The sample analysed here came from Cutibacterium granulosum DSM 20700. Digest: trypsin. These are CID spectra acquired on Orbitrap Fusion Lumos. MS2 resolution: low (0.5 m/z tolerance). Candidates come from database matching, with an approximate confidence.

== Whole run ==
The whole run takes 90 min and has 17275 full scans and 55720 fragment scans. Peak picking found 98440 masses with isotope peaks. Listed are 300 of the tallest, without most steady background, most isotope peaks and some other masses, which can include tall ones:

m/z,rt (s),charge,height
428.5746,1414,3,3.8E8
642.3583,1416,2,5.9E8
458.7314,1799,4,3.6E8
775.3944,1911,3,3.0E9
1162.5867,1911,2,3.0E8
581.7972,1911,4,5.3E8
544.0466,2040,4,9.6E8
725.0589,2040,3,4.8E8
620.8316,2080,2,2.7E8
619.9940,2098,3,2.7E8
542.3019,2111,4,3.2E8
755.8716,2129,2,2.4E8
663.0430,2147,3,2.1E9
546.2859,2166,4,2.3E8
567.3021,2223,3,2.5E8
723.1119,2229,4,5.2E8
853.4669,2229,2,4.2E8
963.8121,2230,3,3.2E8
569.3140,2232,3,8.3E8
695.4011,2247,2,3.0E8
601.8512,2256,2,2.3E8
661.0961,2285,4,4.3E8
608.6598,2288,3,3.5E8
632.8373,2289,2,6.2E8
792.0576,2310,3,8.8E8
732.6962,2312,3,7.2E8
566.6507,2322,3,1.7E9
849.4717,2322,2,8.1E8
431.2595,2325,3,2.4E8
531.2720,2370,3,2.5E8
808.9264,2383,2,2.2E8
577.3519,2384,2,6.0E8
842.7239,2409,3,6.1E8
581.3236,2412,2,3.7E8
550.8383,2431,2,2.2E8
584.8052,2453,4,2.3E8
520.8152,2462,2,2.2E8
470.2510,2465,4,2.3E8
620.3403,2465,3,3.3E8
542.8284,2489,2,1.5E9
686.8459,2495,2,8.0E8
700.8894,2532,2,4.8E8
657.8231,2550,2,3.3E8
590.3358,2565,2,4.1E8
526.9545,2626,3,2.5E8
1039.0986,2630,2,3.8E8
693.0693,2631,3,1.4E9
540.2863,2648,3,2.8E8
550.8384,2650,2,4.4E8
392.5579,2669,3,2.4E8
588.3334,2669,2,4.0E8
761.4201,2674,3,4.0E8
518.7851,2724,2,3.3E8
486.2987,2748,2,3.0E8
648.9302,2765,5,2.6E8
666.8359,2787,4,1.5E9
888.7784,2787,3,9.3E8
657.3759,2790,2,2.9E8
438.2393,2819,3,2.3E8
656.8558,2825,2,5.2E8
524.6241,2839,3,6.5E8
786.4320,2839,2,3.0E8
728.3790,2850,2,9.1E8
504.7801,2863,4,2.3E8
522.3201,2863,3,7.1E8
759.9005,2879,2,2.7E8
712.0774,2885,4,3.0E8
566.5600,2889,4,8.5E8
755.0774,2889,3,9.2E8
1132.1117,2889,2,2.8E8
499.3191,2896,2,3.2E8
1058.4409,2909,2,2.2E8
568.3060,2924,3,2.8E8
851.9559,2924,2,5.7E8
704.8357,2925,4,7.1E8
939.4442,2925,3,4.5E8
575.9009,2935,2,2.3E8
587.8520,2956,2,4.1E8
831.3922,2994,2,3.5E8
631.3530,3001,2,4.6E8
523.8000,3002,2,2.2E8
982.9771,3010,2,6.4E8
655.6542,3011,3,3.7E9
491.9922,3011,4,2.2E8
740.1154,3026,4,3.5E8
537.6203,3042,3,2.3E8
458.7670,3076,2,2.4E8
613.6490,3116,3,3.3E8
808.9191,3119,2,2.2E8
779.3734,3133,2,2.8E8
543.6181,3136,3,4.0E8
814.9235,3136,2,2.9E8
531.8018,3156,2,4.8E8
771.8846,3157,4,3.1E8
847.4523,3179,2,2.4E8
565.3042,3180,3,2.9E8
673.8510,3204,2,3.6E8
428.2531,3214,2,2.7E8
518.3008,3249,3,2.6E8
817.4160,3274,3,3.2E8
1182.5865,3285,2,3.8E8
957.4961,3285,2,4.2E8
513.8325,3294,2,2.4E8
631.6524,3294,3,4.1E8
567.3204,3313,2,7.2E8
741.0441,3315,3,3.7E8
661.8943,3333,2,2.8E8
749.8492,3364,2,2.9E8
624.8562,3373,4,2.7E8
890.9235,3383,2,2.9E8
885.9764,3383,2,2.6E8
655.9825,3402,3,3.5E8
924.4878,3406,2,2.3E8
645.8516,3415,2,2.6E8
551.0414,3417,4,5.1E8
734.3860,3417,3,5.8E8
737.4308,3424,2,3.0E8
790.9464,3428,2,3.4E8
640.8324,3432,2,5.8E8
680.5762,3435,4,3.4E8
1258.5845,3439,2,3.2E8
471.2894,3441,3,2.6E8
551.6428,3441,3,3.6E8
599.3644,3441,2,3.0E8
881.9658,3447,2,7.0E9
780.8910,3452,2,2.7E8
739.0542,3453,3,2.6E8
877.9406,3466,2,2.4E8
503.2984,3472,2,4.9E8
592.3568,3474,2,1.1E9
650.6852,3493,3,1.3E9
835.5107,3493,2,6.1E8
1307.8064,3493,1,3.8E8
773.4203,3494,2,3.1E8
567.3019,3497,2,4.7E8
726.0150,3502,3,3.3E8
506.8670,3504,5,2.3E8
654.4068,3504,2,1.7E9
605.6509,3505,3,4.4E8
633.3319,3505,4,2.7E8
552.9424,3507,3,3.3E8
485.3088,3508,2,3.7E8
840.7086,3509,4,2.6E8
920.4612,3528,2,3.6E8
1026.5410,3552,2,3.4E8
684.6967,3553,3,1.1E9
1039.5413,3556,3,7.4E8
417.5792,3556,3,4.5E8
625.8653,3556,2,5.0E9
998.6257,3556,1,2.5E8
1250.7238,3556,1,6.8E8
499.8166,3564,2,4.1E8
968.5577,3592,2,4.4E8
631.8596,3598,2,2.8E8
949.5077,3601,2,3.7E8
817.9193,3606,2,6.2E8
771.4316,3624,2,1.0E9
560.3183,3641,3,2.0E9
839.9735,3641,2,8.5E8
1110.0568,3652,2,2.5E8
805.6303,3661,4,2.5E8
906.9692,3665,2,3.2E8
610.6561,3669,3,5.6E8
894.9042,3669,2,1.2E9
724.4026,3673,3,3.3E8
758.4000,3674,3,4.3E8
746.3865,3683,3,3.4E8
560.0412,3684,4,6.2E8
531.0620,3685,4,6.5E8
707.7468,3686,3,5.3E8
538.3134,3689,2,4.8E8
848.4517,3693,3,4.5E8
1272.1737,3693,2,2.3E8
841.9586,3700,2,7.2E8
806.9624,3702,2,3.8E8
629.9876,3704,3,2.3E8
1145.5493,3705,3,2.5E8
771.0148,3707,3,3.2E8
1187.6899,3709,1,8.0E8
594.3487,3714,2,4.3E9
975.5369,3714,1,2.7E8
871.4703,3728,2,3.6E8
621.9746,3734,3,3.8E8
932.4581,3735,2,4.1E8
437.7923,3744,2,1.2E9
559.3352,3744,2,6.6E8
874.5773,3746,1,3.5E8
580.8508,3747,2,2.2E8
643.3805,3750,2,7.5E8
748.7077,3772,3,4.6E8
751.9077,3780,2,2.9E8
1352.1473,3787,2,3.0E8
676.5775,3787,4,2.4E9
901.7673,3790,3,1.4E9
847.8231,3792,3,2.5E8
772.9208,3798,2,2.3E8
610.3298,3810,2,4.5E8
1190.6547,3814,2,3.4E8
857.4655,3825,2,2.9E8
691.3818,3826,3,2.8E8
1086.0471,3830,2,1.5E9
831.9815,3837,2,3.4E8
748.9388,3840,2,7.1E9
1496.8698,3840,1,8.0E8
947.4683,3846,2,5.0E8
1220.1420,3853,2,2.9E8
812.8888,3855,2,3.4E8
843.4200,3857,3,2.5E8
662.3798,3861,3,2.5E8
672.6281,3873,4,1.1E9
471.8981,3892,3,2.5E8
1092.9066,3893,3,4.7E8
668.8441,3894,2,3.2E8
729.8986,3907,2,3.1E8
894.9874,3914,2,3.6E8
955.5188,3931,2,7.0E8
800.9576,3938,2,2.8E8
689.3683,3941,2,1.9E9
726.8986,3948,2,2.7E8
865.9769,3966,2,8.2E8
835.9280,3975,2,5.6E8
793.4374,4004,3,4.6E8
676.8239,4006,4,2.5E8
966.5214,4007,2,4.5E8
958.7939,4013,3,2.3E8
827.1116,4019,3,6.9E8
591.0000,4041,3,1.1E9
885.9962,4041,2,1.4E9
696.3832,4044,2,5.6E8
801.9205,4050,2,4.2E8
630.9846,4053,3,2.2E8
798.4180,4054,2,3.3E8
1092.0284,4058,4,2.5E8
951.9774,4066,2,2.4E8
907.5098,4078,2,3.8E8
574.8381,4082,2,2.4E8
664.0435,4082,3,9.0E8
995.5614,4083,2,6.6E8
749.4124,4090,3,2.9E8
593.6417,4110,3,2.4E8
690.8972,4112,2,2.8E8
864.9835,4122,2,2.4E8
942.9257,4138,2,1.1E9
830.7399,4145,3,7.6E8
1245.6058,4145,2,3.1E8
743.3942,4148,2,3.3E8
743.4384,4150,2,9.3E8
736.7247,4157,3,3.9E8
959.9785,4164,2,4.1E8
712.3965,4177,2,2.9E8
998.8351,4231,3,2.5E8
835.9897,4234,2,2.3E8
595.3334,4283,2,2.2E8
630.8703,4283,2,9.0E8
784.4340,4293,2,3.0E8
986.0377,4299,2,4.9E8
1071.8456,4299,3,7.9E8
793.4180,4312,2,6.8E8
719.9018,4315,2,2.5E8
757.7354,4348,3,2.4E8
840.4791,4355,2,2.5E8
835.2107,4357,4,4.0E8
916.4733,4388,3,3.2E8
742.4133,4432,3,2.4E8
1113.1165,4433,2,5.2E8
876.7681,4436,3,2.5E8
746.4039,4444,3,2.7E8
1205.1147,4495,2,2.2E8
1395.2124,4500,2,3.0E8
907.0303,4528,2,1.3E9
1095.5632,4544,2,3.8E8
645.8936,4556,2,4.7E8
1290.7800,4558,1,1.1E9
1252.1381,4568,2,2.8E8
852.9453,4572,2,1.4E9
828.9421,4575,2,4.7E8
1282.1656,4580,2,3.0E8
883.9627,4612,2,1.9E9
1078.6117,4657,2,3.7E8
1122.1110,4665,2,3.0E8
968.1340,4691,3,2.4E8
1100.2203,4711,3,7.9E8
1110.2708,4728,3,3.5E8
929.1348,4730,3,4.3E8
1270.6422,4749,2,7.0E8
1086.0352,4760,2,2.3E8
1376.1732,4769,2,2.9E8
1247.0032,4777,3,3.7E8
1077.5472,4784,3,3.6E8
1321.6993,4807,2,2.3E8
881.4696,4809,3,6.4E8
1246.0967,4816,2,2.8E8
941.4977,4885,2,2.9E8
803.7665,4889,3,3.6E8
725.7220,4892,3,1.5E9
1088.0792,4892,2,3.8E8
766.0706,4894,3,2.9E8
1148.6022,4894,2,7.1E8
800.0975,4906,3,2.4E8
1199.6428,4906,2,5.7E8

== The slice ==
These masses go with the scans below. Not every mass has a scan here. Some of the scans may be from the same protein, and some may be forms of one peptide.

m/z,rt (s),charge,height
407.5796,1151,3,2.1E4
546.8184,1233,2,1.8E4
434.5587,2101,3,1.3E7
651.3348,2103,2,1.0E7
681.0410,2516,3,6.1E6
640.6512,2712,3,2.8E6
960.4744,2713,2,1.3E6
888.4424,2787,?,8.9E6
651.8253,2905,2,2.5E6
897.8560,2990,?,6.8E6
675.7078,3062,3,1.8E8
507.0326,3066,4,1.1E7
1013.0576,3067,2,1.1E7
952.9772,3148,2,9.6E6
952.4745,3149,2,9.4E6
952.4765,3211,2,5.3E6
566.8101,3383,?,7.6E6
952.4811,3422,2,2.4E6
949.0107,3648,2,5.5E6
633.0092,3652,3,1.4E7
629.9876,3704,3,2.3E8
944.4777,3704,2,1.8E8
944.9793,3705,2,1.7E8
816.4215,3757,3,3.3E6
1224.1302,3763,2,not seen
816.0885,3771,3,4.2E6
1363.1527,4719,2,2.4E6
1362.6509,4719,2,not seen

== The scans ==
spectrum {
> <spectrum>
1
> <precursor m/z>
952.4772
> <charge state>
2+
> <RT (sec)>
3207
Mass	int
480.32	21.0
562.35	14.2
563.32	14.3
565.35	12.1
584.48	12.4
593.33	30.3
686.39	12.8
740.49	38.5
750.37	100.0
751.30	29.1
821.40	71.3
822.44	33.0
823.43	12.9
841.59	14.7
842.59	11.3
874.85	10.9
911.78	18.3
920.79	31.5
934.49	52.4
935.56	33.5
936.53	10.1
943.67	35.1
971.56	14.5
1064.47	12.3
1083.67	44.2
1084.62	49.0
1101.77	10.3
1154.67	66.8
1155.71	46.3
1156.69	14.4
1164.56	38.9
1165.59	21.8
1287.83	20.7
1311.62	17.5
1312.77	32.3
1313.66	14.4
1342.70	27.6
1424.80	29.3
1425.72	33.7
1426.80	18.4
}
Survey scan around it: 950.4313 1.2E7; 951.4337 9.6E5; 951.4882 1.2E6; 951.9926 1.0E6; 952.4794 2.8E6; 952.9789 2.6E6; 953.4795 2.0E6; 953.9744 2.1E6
Annotated peaks: y6 = 750.37, y7 = 821.40, b11 = 1154.67, y8 = 934.49, b11 isotope = 1155.71, b10 = 1083.67, y10 = 1164.56, b7 = 740.49, parent-H2O 2+ = 943.67, y8 isotope = 935.56, y7 isotope = 822.44, b6 = 593.33, y12 = 1424.80, y6 isotope = 751.30, y10 isotope = 1165.59, b5 = 480.32, y11 = 1311.62, b8 = 841.59, a6 = 565.35
Candidate: GVSHVLFTEIAPMM[Oxidation]AER (0.50) / GVSHVLFTEIAPM[Oxidation]MAER (0.50)
Protein: Large ribosomal subunit protein bL17 (rplQ, A0A9X5LW11)

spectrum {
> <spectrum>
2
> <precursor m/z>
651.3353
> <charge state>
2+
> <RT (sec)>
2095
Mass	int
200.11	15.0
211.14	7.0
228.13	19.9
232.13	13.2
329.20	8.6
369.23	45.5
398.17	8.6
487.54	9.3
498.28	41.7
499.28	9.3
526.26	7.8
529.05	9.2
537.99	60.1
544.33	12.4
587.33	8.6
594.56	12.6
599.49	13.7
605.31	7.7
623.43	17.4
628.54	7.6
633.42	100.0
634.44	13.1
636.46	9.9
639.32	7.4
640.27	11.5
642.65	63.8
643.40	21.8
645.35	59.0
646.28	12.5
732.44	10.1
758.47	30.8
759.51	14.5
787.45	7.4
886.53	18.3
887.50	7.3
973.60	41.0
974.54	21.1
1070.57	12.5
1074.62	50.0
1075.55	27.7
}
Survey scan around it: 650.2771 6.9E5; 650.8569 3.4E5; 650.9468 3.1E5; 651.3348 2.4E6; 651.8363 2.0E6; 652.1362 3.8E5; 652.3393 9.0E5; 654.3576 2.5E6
Annotated peaks: parent-H2O 2+ = 642.65, y9 2+ = 537.99, y5 = 645.35, y9 = 1074.62, y3 = 369.23, y4 = 498.28, y8 = 973.60, y6 = 758.47, y9 isotope = 1075.55, y8 isotope = 974.54, b2 = 228.13, y7 = 886.53, a2 = 200.11, y6 isotope = 759.51, y2 = 232.13, y10 2+ = 594.56, b9 = 1070.57, y5 isotope = 646.28, b5 = 544.33, y4 isotope = 499.28, y8 2+ = 487.54, y9-H2O 2+ = 529.05, b4-H2O = 398.17, b3 = 329.20, b5-H2O = 526.26, b7-NH3 = 787.45, b6-H2O = 639.32, y7 isotope = 887.50, b2-NH3 = 211.14
Candidate: NLTSQLFEHGR (0.99)
Protein: Large ribosomal subunit protein bL17 (rplQ, A0A9X5LW11)

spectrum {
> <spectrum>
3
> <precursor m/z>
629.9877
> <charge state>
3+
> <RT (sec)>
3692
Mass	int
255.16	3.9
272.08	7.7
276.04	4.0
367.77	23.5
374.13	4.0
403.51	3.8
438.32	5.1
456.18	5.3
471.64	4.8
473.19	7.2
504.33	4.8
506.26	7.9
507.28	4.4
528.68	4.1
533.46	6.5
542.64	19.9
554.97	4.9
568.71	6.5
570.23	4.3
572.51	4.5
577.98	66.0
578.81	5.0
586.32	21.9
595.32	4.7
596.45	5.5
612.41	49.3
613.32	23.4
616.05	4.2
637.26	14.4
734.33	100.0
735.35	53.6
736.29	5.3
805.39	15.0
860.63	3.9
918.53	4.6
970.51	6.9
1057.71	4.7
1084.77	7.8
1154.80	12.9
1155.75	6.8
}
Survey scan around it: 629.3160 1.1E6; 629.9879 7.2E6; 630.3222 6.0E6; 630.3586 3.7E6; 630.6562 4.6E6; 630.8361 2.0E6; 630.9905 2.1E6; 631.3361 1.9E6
Annotated peaks: y6 = 734.33, b11 2+ = 577.98, y6 isotope = 735.35, y6 2+ = 367.77, b10 2+ = 542.64, y7 = 805.39, y5 = 637.26, b11 = 1154.80, y4 = 506.26, b9 = 970.51, b11 isotope = 1155.75, b10-H2O 2+ = 533.46, y8 = 918.53
Candidate: GVSHVLFTEIAPMMAER (0.90)
Protein: Large ribosomal subunit protein bL17 (rplQ, A0A9X5LW11)

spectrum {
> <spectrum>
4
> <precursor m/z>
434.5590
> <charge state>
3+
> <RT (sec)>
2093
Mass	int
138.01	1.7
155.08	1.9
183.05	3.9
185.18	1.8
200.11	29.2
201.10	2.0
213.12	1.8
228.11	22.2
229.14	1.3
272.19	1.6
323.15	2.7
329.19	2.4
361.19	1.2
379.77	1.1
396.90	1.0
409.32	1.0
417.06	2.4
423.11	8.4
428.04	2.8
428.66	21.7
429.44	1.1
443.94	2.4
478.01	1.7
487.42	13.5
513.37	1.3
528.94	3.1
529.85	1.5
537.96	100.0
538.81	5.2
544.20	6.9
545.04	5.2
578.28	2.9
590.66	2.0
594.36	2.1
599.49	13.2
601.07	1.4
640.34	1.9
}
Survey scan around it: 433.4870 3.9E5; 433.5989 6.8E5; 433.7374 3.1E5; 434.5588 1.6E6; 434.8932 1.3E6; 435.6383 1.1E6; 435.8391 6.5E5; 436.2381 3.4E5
The same neutral mass as scan 2, in a different charge state and at about the same time. Shared peaks include that scan's b2, b5, y8 2+, y9 2+ and y10 2+.
Annotated peaks: y9 2+ = 537.96, a2 = 200.11, b2 = 228.11, parent-H2O 3+ = 428.66, y8 2+ = 487.42, b5 = 544.20, y9-H2O 2+ = 528.94, y5 2+ = 323.15, y7 2+ = 443.94, y10 2+ = 594.36
Candidate: NLTSQLFEHGR (0.99)
Protein: Large ribosomal subunit protein bL17 (rplQ, A0A9X5LW11)

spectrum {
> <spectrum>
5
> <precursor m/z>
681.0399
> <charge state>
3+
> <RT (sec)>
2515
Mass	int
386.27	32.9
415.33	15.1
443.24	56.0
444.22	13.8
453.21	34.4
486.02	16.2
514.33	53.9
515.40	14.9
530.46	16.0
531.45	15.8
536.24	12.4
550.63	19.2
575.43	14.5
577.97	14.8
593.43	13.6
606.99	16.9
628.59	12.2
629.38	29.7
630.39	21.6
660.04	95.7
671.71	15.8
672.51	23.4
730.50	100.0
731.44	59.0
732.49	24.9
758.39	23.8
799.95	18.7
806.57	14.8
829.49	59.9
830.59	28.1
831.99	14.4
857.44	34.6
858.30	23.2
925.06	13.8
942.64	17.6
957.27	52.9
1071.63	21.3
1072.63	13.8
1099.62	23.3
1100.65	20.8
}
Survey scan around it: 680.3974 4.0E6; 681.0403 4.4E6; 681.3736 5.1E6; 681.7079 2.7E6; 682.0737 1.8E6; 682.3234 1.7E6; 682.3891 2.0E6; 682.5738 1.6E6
Annotated peaks: y7 = 730.50, y8 = 829.49, y7 isotope = 731.44, b5 = 443.24, y5 = 514.33, y19 2+ = 957.27, b9 = 857.44, y4 = 386.27, y6 = 629.38, y8 isotope = 830.59, b8 = 758.39, b11 = 1099.62, b9 isotope = 858.30, y10 = 1071.63, b11 2+ = 550.63, y15 2+ = 799.95, y9 = 942.64, b12 2+ = 606.99, b10 2+ = 486.02, y8 2+ or a5 = 415.33, y5 isotope = 515.40, y10 isotope = 1072.63, b5 isotope = 444.22, y10 2+ = 536.24
Candidate: KGDAAPM[Oxidation]AVIELVTDKPAAK (0.99)
Protein: Large ribosomal subunit protein bL17 (rplQ, A0A9X5LW11)

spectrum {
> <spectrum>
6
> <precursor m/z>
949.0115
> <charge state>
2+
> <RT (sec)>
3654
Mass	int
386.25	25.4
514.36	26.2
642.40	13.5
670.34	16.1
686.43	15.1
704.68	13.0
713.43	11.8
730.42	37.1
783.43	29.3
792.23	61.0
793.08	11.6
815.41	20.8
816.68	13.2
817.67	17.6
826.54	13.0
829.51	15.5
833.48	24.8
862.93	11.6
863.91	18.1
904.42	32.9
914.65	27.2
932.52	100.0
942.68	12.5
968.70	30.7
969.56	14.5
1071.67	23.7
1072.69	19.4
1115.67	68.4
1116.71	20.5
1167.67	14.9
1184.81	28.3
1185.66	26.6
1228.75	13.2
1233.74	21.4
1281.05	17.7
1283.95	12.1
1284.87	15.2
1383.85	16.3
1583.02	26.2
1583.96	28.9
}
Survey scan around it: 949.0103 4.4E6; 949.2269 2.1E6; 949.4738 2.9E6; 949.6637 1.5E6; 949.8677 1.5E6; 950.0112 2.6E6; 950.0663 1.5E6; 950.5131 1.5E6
Compared with scan 5, this peptide measures about 144.09 Da lighter. Shared peaks include scan 5's y4, y5, y7, y8, y9 and y10. Shifted by that mass: scan 5's b9 to 713.43 (b8 here).
Annotated peaks: y15 2+ = 792.23, y7 = 730.42, y15 isotope = 1583.96, y11 = 1184.81, y11 isotope = 1185.66, y15 = 1583.02, y5 = 514.36, y4 = 386.25, y10 = 1071.67, y10 isotope = 1072.69, b14 = 1383.85, y8 = 829.51, b12 = 1167.67, y12 2+ = 642.40, b9 = 826.54, y9 = 942.68, y12 = 1283.95, b8 = 713.43
Candidate: GDAAPMAVIELVTDKPAAK (0.99)
Protein: Large ribosomal subunit protein bL17 (rplQ, A0A9X5LW11)

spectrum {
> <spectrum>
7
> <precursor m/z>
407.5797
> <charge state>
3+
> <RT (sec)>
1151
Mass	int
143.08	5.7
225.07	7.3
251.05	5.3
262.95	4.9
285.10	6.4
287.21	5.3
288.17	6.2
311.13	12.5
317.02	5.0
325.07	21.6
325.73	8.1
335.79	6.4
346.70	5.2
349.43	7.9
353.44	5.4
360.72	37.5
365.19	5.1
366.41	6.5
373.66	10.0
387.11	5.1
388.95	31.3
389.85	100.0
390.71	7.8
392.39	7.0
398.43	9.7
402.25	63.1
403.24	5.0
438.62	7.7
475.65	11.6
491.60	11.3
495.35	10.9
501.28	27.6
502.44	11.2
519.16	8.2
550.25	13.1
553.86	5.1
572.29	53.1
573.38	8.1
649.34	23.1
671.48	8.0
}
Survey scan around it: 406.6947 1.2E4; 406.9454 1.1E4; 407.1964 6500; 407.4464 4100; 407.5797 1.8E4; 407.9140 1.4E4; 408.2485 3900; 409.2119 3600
Annotated peaks: y3 = 402.25, y5 = 572.29, b8 2+ = 360.72, y4 = 501.28, b7 = 649.34, b7 2+ = 325.07, b6 = 550.25, y4 isotope = 502.44, y5 isotope = 573.38, y6 = 671.48, y2 = 288.17, b3 = 365.19, y3 isotope = 403.24
Candidate: KVHGGAVAVNLR (0.99)
Protein: DeoR family transcriptional regulator (L860_07815, A0A9X5LSY2)

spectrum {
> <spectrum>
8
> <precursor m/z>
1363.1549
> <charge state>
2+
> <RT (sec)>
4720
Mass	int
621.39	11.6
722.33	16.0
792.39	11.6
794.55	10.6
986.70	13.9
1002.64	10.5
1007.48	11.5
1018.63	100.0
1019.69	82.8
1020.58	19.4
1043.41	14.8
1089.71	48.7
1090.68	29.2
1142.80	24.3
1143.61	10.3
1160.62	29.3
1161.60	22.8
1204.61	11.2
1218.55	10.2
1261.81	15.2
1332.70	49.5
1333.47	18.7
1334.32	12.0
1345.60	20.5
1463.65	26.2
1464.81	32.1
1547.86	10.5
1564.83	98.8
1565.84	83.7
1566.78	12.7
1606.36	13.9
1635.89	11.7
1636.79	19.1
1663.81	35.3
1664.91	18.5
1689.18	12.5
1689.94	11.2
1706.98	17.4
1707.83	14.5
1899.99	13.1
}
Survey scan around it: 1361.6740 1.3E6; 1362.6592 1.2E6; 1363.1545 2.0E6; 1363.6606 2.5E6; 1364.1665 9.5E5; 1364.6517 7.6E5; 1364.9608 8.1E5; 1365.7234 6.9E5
Annotated peaks: y9 = 1018.63, y14 = 1564.83, y14 isotope = 1565.84, y9 isotope = 1019.69, y12 = 1332.70, y10 = 1089.71, y15 = 1663.81, b11 = 1160.62, y10 isotope = 1090.68, y13 = 1463.65, b11-H2O = 1142.80, b11 isotope = 1161.60, y15 isotope = 1664.91, b16 = 1706.98, y6 = 722.33, b12 = 1261.81, b10-H2O = 1043.41, b16 isotope = 1707.83, b15 = 1635.89, y5 = 621.39, y11 = 1204.61, y14-NH3 = 1547.86, b11-H2O isotope = 1143.61
Candidate: FGGIDDIDDLVTMQDAPQATLDAFR as its M+1 isotope (0.90)
Protein: DeoR family transcriptional regulator (L860_07815, A0A9X5LSY2)

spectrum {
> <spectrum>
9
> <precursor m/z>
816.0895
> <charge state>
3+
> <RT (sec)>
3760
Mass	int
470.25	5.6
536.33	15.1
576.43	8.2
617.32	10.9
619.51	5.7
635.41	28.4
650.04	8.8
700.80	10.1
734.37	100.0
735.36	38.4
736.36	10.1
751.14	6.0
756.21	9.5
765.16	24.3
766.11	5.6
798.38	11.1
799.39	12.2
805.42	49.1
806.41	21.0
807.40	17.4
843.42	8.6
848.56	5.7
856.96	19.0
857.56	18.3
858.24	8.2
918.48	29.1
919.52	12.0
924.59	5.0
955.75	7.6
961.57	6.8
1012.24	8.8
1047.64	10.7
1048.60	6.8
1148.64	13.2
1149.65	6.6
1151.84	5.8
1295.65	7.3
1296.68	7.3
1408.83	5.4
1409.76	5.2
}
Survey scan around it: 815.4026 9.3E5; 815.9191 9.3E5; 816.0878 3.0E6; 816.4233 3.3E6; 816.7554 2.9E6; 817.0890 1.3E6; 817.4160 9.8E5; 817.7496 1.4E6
Against scan 3, the neutral mass is about 558.31 Da heavier. Shared peaks include scan 3's y6, y7 and y8. Moved by the same mass, divided by the ion's charge: scan 3's b11 2+ to 856.96 (b16 2+ here).
Annotated peaks: y6 = 734.37, y7 = 805.42, y6 isotope = 735.36, y8 = 918.48, b14 2+ = 765.16, y7 isotope = 806.41, b16 2+ = 856.96, y10 = 1148.64, y8 isotope = 919.52, y9 = 1047.64, b13 2+ = 700.80, b14-H2O 2+ = 756.21, b12 2+ = 650.04, b11 2+ = 576.43, y11 isotope = 1296.68, y11 = 1295.65, y9 isotope = 1048.60, y10 isotope = 1149.65, b11 = 1151.84, b9 2+ = 470.25, y12 = 1408.83, y12 isotope = 1409.76
Candidate: TITDKGVSHVLFTEIAPMMAER (0.90)
Protein: Large ribosomal subunit protein bL17 (rplQ, A0A9X5LW11)

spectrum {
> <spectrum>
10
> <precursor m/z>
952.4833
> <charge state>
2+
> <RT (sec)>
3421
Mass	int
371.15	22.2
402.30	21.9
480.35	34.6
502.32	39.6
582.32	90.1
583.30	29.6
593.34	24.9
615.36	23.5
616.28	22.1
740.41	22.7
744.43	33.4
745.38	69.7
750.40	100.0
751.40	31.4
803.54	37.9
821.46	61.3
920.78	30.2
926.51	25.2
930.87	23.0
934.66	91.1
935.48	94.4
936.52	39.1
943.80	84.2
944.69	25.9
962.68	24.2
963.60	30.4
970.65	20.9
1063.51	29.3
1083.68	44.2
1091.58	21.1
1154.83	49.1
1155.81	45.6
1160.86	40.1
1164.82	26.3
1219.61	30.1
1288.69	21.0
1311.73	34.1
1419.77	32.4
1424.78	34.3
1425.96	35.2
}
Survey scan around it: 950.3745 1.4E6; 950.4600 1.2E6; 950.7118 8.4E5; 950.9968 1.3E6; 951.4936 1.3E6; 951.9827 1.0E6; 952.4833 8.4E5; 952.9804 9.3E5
Annotated peaks: y6 = 750.40, y8 = 934.66, parent-H2O 2+ = 943.80, y7 = 821.46, b11 = 1154.83, b10 = 1083.68, y12 isotope = 1425.96, b5 = 480.35, y12 = 1424.78, y11 = 1311.73, y6 isotope = 751.40, y9 = 1063.51, y10 = 1164.82, b6 = 593.34, b7 = 740.41, b9 = 970.65
Candidate: GVSHVLFTEIAPMM[Oxidation]AER (0.45) / GVSHVLFTEIAPM[Oxidation]MAER (0.45)
Protein: Large ribosomal subunit protein bL17 (rplQ, A0A9X5LW11)

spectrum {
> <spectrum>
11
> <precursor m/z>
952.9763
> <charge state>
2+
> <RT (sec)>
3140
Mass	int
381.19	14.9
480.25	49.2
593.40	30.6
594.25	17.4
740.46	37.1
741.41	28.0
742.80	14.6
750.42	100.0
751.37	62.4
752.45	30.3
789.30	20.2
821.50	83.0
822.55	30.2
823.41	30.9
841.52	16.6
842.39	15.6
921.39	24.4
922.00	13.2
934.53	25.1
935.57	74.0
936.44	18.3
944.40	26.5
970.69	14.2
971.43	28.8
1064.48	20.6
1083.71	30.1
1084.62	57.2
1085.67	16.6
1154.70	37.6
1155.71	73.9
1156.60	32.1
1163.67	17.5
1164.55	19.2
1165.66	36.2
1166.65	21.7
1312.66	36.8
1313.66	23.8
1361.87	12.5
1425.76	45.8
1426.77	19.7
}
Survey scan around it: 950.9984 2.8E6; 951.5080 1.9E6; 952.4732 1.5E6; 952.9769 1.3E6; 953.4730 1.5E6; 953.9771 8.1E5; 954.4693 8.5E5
Annotated peaks: y6 = 750.42, y7 = 821.50, y6 isotope = 751.37, b5 = 480.25, b11 = 1154.70, b7 = 740.46, b6 = 593.40, y7 isotope = 822.55, b10 = 1083.71, y8 = 934.53, y10 = 1164.55, b8 = 841.52, b4 = 381.19, b9 = 970.69
Candidate: GVSHVLFTEIAPMM[Oxidation]AER as its M+1 isotope (0.50) / GVSHVLFTEIAPM[Oxidation]MAER as its M+1 isotope (0.50)
Protein: Large ribosomal subunit protein bL17 (rplQ, A0A9X5LW11)

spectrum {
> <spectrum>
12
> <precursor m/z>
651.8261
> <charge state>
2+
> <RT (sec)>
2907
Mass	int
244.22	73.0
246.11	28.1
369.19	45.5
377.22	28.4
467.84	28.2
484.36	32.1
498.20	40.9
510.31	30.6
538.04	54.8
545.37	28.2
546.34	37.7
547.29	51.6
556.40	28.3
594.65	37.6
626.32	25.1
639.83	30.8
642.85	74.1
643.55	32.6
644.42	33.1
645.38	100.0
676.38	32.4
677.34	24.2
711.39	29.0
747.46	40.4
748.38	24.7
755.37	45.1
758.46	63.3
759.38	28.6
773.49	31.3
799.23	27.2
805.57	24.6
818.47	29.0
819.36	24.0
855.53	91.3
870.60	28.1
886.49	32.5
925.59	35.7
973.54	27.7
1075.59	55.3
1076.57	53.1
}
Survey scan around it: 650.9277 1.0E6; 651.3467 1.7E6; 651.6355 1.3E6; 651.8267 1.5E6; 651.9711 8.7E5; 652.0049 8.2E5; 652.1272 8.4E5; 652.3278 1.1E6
Relative to scan 2, the neutral mass is about 0.98 Da heavier. The peaks in common include scan 2's y3, y4, y5, y6, y7, y8, y9 2+ and y10 2+.
Annotated peaks: y5 = 645.38, parent-H2O 2+ = 642.85, y6 = 758.46, y9 2+ = 538.04, y3 = 369.19, y4 = 498.20, y10 2+ = 594.65, y7 = 886.49, y6 isotope = 759.38, b5 = 545.37, y8 = 973.54, b7 = 805.57
Candidate: N[Deamidated]LTSQLFEHGR (0.70) / NLTSQ[Deamidated]LFEHGR (0.05) / other (0.25)
Protein: Large ribosomal subunit protein bL17 (rplQ, A0A9X5LW11), if the peptide is right

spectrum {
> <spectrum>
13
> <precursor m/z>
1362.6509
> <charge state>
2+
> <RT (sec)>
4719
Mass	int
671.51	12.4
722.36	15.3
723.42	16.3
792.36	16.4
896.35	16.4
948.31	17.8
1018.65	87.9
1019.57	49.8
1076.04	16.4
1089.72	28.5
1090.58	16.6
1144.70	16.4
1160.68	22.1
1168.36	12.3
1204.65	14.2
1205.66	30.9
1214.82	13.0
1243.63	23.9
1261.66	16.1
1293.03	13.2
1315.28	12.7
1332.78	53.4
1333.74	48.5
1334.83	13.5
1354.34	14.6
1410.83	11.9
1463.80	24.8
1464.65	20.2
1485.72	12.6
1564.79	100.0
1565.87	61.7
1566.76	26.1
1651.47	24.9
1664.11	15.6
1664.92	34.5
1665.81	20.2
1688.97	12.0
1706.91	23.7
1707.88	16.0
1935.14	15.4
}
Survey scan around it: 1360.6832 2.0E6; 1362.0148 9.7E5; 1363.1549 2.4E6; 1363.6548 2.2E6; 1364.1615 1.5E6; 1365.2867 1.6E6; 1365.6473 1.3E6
Annotated peaks: y14 = 1564.79, y9 = 1018.65, y14 isotope = 1565.87, y12 = 1332.78, y9 isotope = 1019.57, y12 isotope = 1333.74, y10 = 1089.72, y13 = 1463.80, b12-H2O = 1243.63, b16 = 1706.91, b11 = 1160.68, y13 isotope = 1464.65, y10 isotope = 1090.58, y13-H2O 2+ = 723.42, b12 = 1261.66, b16 isotope = 1707.88, y15 = 1664.11, y6 = 722.36, y11 = 1204.65
Candidate: FGGIDDIDDLVTMQDAPQATLDAFR (0.90)
Protein: DeoR family transcriptional regulator (L860_07815, A0A9X5LSY2)

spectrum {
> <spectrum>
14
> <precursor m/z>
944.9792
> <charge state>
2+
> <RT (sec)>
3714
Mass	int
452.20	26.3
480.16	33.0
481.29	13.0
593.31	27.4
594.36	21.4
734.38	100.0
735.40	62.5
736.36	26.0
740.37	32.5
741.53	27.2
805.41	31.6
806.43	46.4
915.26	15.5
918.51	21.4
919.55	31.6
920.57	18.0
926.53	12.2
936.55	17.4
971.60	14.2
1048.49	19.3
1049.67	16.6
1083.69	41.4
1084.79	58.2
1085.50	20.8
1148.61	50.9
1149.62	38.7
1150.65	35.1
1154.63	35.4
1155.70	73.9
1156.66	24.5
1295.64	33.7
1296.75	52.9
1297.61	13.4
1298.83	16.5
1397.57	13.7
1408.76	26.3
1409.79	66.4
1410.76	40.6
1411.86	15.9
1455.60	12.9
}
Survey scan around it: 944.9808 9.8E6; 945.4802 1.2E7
Annotated peaks: y6 = 734.38, y6 isotope = 735.40, y10 = 1148.61, b10 = 1083.69, y10 isotope = 1149.62, b11 = 1154.63, y11 = 1295.64, b5 = 480.16, b7 = 740.37, y7 = 805.41, b6 = 593.31, a5 = 452.20, y12 = 1408.76, y8 = 918.51, b5 isotope = 481.29
Candidate: GVSHVLFTEIAPMMAER as its M+1 isotope (0.90)
Protein: Large ribosomal subunit protein bL17 (rplQ, A0A9X5LW11)

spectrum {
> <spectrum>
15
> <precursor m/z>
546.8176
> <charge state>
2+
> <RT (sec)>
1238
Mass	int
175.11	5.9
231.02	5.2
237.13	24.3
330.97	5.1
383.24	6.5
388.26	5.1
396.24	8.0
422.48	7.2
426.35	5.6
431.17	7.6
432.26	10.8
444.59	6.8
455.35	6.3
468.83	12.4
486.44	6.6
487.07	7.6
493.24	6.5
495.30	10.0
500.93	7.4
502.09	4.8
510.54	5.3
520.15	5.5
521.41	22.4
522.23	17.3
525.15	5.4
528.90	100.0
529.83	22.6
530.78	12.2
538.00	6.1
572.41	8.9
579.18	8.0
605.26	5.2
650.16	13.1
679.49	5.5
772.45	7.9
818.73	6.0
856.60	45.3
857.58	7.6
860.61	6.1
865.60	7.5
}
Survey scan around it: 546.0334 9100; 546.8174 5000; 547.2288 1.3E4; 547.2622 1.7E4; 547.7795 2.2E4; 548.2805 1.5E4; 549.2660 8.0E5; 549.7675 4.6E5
Compared with scan 7, this peptide measures about 128.10 Da lighter. Shared peaks include that scan's y5. Shifted by that mass: that scan's b3 to 237.13 (b2 here), b7 to 521.41 (b6 here).
Annotated peaks: y9 = 856.60, b2 = 237.13, b6 = 521.41, y5 = 572.41, y9 isotope = 857.58, parent-H2O 2+ = 538.00, y1 = 175.11
Candidate: VHGGAVAVNLR (0.80) / other (0.20)
Protein: DeoR family transcriptional regulator (L860_07815, A0A9X5LSY2), if the peptide is right

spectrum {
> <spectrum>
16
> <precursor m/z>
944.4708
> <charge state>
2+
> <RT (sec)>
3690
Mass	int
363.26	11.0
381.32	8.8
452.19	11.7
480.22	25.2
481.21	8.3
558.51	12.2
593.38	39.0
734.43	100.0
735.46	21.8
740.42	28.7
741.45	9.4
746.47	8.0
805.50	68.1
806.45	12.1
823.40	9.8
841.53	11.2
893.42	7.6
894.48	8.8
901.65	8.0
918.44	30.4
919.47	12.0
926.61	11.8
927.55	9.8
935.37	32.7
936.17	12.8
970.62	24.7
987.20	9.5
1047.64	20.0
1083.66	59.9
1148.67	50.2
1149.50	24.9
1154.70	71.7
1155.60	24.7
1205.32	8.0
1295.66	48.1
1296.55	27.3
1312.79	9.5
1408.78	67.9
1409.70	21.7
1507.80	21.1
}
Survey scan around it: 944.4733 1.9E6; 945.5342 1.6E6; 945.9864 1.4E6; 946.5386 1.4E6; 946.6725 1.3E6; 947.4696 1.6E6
Same neutral mass as scan 3, in a different charge state and at about the same time. The peaks in common include scan 3's b9, b11, y6, y7 and y8.
Annotated peaks: y6 = 734.43, b11 = 1154.70, y7 = 805.50, y12 = 1408.78, b10 = 1083.66, y10 = 1148.67, y11 = 1295.66, b6 = 593.38, parent-H2O 2+ = 935.37, y8 = 918.44, b7 = 740.42, y11 isotope = 1296.55, b5 = 480.22, y10 isotope = 1149.50, b9 = 970.62, b11 isotope = 1155.60, y6 isotope = 735.46, y12 isotope = 1409.70, y13 = 1507.80, y9 = 1047.64, y7 isotope = 806.45, y8 isotope = 919.47, b8 = 841.53, b4-H2O = 363.26, y14 2+ or b8-H2O = 823.40, b7 isotope = 741.45, b4 = 381.32, b5 isotope = 481.21, y8-NH3 = 901.65
Candidate: GVSHVLFTEIAPMMAER (0.90)
Protein: Large ribosomal subunit protein bL17 (rplQ, A0A9X5LW11)

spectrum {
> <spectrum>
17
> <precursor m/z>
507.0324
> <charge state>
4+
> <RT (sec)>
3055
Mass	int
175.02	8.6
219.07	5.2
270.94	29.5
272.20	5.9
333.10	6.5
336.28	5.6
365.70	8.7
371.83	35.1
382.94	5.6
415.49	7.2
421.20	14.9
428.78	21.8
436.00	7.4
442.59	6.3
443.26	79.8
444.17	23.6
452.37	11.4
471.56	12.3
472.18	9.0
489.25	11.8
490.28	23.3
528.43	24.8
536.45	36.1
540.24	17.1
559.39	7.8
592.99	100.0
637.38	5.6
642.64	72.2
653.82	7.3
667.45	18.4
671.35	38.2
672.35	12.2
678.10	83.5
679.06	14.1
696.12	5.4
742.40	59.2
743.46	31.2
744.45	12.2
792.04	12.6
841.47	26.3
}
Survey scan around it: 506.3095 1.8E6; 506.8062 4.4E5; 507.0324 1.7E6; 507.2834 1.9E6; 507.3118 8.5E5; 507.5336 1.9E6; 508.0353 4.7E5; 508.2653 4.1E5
Compared with scan 5, the neutral mass is about 16.00 Da lighter. Recurring here: scan 5's b5 and y10 2+. Shifted by that mass, divided by the ion's charge: scan 5's b8 to 742.40, b9 to 841.47, y15 2+ to 792.04.
Annotated peaks: y11 2+ = 592.99, y13 2+ = 678.10, b5 = 443.26, y12 2+ = 642.64, b8 = 742.40, b7 = 671.35, y10 2+ = 536.45, b8 2+ = 371.83, b6 2+ = 270.94, b9 = 841.47, b5 isotope = 444.17, y12 3+ = 428.78, b6 = 540.24, b9 2+ = 421.20, y15 2+ = 792.04, b7 isotope = 672.35, y13 3+ = 452.37, y7 2+ = 365.70, y8 2+ = 415.49, y3-NH3 = 272.20, b7 2+ = 336.28
Candidate: KGDAAPMAVIELVTDKPAAK (0.99)
Protein: Large ribosomal subunit protein bL17 (rplQ, A0A9X5LW11)

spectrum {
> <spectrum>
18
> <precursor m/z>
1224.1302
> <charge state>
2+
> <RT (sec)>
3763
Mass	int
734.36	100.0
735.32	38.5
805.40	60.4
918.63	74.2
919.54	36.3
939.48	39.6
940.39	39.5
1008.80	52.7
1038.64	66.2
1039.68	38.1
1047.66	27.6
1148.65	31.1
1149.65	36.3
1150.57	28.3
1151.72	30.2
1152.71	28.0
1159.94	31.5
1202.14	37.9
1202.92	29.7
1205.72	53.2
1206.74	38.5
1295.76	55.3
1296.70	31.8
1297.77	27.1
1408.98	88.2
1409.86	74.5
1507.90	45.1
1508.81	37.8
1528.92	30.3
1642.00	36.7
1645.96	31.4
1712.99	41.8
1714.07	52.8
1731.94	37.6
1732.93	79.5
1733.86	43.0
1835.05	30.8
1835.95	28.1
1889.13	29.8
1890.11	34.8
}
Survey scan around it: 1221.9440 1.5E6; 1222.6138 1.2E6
Annotated peaks: y6 = 734.36, y8 = 918.63, b10 = 1038.64, y7 = 805.40, y11 = 1295.76, b16 isotope = 1714.07, y18 2+ = 1008.80, y13 = 1507.90, b16 = 1712.99, b9 = 939.48, y6 isotope = 735.32, b10 isotope = 1039.68, y13 isotope = 1508.81, y15 = 1731.94, b15 = 1642.00, y8 isotope = 919.54, y11 isotope = 1296.70, y10 = 1148.65, b14 = 1528.92, b11 = 1151.72, y9 = 1047.66
Candidate: TITDKGVSHVLFTEIAPMMAER as its M+1 isotope (0.90)
Protein: Large ribosomal subunit protein bL17 (rplQ, A0A9X5LW11)

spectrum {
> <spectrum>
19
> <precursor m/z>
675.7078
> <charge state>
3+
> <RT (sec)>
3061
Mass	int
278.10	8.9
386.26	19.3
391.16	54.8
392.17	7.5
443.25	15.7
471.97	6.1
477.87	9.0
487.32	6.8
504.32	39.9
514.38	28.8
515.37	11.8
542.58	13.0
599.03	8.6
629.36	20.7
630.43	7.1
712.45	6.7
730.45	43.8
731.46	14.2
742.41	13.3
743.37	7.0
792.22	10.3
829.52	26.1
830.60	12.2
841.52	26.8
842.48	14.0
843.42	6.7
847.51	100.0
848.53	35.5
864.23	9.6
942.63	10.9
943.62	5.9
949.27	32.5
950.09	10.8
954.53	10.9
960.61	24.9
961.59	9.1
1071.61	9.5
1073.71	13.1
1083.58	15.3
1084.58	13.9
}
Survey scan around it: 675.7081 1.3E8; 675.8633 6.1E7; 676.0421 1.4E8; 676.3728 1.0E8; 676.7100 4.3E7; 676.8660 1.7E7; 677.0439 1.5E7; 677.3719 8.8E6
Same neutral mass as scan 17, at another charge and at about the same time. Recurring here: scan 17's b5, b8, b9 and y15 2+.
Annotated peaks: y7 = 730.45, y19 2+ = 949.27, y5 = 514.38, b9 = 841.52, y8 = 829.52, y6 = 629.36, y4 = 386.26, b5 = 443.25, b11 = 1083.58, y7 isotope = 731.46, b9 isotope = 842.48, b8 = 742.41, b11 2+ = 542.58, y8 isotope = 830.60, y5 isotope = 515.37, b10 = 954.53, y9 = 942.63, y15 2+ = 792.22, y10 = 1071.61, b10 2+ = 477.87, b12 2+ = 599.03, y6 isotope = 630.43, y7-H2O = 712.45, y9 2+ = 471.97, y9 isotope = 943.62
Candidate: KGDAAPMAVIELVTDKPAAK (0.99)
Protein: Large ribosomal subunit protein bL17 (rplQ, A0A9X5LW11)

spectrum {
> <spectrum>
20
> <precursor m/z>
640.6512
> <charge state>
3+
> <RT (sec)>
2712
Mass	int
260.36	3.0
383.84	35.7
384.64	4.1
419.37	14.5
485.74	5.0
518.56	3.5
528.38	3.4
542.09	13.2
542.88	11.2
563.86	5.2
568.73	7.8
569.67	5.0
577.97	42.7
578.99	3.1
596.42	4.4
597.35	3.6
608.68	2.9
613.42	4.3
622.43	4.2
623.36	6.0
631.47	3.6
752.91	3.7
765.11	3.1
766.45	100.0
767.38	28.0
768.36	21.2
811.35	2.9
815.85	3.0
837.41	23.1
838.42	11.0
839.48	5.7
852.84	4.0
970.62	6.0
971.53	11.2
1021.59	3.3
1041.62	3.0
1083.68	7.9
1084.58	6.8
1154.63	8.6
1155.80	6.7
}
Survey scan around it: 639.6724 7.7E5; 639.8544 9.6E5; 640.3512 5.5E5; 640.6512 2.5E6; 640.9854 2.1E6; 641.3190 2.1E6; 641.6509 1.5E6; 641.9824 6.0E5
Compared with scan 3, this peptide measures about 31.99 Da heavier. Shared peaks include scan 3's b9, b11 and b11 2+. Moved by the same mass, divided by the ion's charge: scan 3's y6 to 766.45, y6 2+ to 383.84, y7 to 837.41.
Annotated peaks: y6 = 766.45, b11 2+ = 577.97, y6 2+ = 383.84, y6 isotope = 767.38, y7 = 837.41, y7 2+ = 419.37, b10 2+ = 542.09, y7 isotope = 838.42, b11 = 1154.63, b10 = 1083.68, b10 isotope = 1084.58, b11 isotope = 1155.80, b9 = 970.62
Candidate: GVSHVLFTEIAPM[Oxidation]M[Oxidation]AER (0.90)
Protein: Large ribosomal subunit protein bL17 (rplQ, A0A9X5LW11)

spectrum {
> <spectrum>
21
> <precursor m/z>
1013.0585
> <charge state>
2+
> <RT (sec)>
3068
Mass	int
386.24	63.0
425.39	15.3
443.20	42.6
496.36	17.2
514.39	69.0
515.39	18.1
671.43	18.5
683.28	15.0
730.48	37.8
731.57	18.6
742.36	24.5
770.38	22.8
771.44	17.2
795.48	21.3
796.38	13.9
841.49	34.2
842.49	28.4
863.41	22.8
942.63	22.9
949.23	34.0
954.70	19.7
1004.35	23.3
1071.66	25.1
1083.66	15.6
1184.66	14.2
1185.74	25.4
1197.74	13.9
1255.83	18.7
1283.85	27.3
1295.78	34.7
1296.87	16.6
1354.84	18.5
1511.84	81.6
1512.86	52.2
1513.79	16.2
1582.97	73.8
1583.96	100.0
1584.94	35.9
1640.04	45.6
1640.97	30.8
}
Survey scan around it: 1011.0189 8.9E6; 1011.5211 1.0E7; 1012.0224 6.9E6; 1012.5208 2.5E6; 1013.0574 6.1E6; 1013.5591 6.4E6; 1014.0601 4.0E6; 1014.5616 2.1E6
The same neutral mass as scan 19, at another charge and at about the same time. Shared peaks include that scan's b10, b11, y4, y5, y7, y9, y10 and y19 2+.
Annotated peaks: b15 = 1511.84, y15 = 1582.97, y5 = 514.39, y4 = 386.24, b15 isotope = 1512.86, b16 = 1640.04, b5 = 443.20, y7 = 730.48, b13 = 1295.78, b9 = 841.49, y19 2+ = 949.23, b16 isotope = 1640.97, y12 = 1283.85, y10 = 1071.66, b8 = 742.36, parent-H2O 2+ = 1004.35, y9 = 942.63, b10 = 954.70, y7 isotope = 731.57, b7 = 671.43, y13 = 1354.84, y5 isotope = 515.39, y5-H2O = 496.36, b13 isotope = 1296.87, b11 = 1083.66, b5-H2O = 425.39, y11 = 1184.66
Candidate: KGDAAPMAVIELVTDKPAAK (0.99)
Protein: Large ribosomal subunit protein bL17 (rplQ, A0A9X5LW11)

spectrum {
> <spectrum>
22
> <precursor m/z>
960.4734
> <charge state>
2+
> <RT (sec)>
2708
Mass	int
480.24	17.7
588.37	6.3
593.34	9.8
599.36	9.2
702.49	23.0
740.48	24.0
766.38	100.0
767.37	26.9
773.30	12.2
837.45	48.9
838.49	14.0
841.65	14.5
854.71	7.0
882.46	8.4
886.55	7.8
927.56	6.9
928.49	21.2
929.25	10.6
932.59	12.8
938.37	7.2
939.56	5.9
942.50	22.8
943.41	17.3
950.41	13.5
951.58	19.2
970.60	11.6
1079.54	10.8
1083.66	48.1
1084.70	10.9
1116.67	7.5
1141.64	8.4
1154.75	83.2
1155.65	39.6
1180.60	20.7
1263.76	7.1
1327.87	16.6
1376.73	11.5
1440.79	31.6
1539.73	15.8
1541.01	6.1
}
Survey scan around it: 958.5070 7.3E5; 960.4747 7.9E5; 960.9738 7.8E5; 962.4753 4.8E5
Same neutral mass as scan 20, in a different charge state and at about the same time. The peaks in common include that scan's b9, b10, b11, y6 and y7.
Annotated peaks: y6 = 766.38, b11 = 1154.75, y7 = 837.45, b10 = 1083.66, b11 isotope = 1155.65, y12 = 1440.79, y6 isotope = 767.37, b7 = 740.48, y10 = 1180.60, parent-H2O 2+ = 951.58, b5 = 480.24, y11 = 1327.87, y13 = 1539.73, b8 = 841.65, y7 isotope = 838.49, y8 = 950.41, b9 = 970.60, b10 isotope = 1084.70, y9 = 1079.54, b6 = 593.34, y15 2+ = 882.46
Candidate: GVSHVLFTEIAPM[Oxidation]M[Oxidation]AER (0.99)
Protein: Large ribosomal subunit protein bL17 (rplQ, A0A9X5LW11)

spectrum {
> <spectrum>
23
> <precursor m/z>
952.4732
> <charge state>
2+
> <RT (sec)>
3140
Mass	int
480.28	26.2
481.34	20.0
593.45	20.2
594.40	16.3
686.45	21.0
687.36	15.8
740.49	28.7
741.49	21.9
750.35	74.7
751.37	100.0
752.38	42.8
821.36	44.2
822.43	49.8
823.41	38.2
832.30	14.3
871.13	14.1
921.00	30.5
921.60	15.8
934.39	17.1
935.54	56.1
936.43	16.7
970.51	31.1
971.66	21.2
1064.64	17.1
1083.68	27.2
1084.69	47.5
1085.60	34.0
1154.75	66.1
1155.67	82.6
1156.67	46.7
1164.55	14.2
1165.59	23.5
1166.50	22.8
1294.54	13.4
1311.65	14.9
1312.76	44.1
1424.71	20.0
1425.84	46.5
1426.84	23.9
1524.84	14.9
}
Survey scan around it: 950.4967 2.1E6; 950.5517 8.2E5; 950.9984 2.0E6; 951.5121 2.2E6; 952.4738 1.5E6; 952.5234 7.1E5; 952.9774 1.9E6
Annotated peaks: y6 = 750.35, b11 = 1154.75, y7 = 821.36, b9 = 970.51, b7 = 740.49, b10 = 1083.68, b5 = 480.28, b9 isotope = 971.66, b6 = 593.45, y12 = 1424.71, y8 = 934.39, y11 = 1311.65, y10 = 1164.55, y11-NH3 = 1294.54
Candidate: GVSHVLFTEIAPMM[Oxidation]AER (0.45) / GVSHVLFTEIAPM[Oxidation]MAER (0.45)
Protein: Large ribosomal subunit protein bL17 (rplQ, A0A9X5LW11)

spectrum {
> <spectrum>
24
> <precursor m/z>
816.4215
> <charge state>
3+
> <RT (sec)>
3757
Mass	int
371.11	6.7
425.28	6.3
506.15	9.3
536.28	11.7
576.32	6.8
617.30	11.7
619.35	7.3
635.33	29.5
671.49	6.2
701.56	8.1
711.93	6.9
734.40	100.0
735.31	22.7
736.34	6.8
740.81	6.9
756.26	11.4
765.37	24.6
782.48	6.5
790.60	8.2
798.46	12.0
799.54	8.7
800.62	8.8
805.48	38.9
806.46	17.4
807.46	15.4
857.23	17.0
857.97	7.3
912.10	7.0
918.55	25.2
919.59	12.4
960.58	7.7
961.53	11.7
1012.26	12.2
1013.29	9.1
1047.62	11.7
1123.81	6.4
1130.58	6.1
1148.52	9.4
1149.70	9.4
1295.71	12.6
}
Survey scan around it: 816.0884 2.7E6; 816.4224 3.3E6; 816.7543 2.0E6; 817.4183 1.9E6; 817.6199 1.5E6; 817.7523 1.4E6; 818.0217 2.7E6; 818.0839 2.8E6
Annotated peaks: y6 = 734.40, y7 = 805.48, y8 = 918.55, b14 2+ = 765.37, y6 isotope = 735.31, y7 isotope = 806.46, b16 2+ = 857.23, y11 = 1295.71, y8 isotope = 919.59, y9 = 1047.62, y10 = 1148.52, y5-H2O = 619.35, b11 2+ = 576.32, y21 3+ = 782.48, y10-H2O = 1130.58
Candidate: TITDKGVSHVLFTEIAPMMAER as its M+1 isotope (0.90)
Protein: Large ribosomal subunit protein bL17 (rplQ, A0A9X5LW11)

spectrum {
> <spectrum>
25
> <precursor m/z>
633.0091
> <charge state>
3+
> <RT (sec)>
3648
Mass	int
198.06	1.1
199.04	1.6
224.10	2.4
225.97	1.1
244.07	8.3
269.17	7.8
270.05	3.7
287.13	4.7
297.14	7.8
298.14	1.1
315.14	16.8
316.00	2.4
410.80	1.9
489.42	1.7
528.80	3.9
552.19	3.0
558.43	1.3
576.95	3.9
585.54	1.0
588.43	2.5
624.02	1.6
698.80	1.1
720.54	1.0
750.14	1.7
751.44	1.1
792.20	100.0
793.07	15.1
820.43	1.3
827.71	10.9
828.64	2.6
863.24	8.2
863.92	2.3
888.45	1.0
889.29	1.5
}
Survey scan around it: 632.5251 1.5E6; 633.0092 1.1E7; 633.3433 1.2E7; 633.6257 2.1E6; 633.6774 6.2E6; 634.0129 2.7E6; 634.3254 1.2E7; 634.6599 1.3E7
Annotated peaks: y15 2+ = 792.20, y16 2+ = 827.71, b3 = 244.07, y17 2+ = 863.24, b4-H2O = 297.14, a4 = 287.13, y16 3+ = 552.19
Candidate: GDAAPMAVIELVTDKPAAK (0.60) / other (0.40)
Protein: Large ribosomal subunit protein bL17 (rplQ, A0A9X5LW11), if the peptide is right

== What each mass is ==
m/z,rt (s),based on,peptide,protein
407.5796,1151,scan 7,KVHGGAVAVNLR,DeoR family transcriptional regulator (A0A9X5LSY2)
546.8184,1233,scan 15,VHGGAVAVNLR (uncertain),"DeoR family transcriptional regulator (A0A9X5LSY2), if the peptide is right"
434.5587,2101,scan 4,NLTSQLFEHGR,rplQ
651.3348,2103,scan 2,NLTSQLFEHGR,rplQ
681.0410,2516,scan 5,KGDAAPM[Oxidation]AVIELVTDKPAAK,rplQ
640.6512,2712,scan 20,GVSHVLFTEIAPM[Oxidation]M[Oxidation]AER,rplQ
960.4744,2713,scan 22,GVSHVLFTEIAPM[Oxidation]M[Oxidation]AER,rplQ
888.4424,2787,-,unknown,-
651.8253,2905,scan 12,N[Deamidated]LTSQLFEHGR (uncertain),"rplQ, if the peptide is right"
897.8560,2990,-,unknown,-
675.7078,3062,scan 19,KGDAAPMAVIELVTDKPAAK,rplQ
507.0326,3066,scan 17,KGDAAPMAVIELVTDKPAAK,rplQ
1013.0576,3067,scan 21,KGDAAPMAVIELVTDKPAAK,rplQ
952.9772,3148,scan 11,GVSHVLFTEIAPMM[Oxidation]AER as its M+1 isotope (site uncertain),rplQ
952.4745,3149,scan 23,GVSHVLFTEIAPMM[Oxidation]AER (site uncertain),rplQ
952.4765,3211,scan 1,GVSHVLFTEIAPMM[Oxidation]AER (site uncertain),rplQ
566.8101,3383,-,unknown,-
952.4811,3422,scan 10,GVSHVLFTEIAPMM[Oxidation]AER (site uncertain),rplQ
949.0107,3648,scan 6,GDAAPMAVIELVTDKPAAK,rplQ
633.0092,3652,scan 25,GDAAPMAVIELVTDKPAAK (uncertain),"rplQ, if the peptide is right"
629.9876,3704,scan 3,GVSHVLFTEIAPMMAER,rplQ
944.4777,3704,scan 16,GVSHVLFTEIAPMMAER,rplQ
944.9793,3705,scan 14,GVSHVLFTEIAPMMAER as its M+1 isotope,rplQ
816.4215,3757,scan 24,TITDKGVSHVLFTEIAPMMAER as its M+1 isotope,rplQ
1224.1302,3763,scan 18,TITDKGVSHVLFTEIAPMMAER as its M+1 isotope,rplQ
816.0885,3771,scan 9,TITDKGVSHVLFTEIAPMMAER,rplQ
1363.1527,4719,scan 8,FGGIDDIDDLVTMQDAPQATLDAFR as its M+1 isotope,DeoR family transcriptional regulator (A0A9X5LSY2)
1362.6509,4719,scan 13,FGGIDDIDDLVTMQDAPQATLDAFR,DeoR family transcriptional regulator (A0A9X5LSY2)

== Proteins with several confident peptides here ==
- Scans 1, 2, 3, 4, 5, 6, 9, 10, 11, 14, 16, 17, 18, 19, 20, 21, 22, 23 and 24: 5 peptides of Large ribosomal subunit protein bL17 (rplQ, A0A9X5LW11). These scans cover residues 23-33, 69-90 and 104-123 of its 174 residues. Scans 12 and 25 may belong here too.
- Scans 7, 8 and 13: 2 peptides of DeoR family transcriptional regulator (L860_07815, A0A9X5LSY2). These scans cover residues 50-61 and 218-242 of its 252 residues. Scan 15 may belong here too.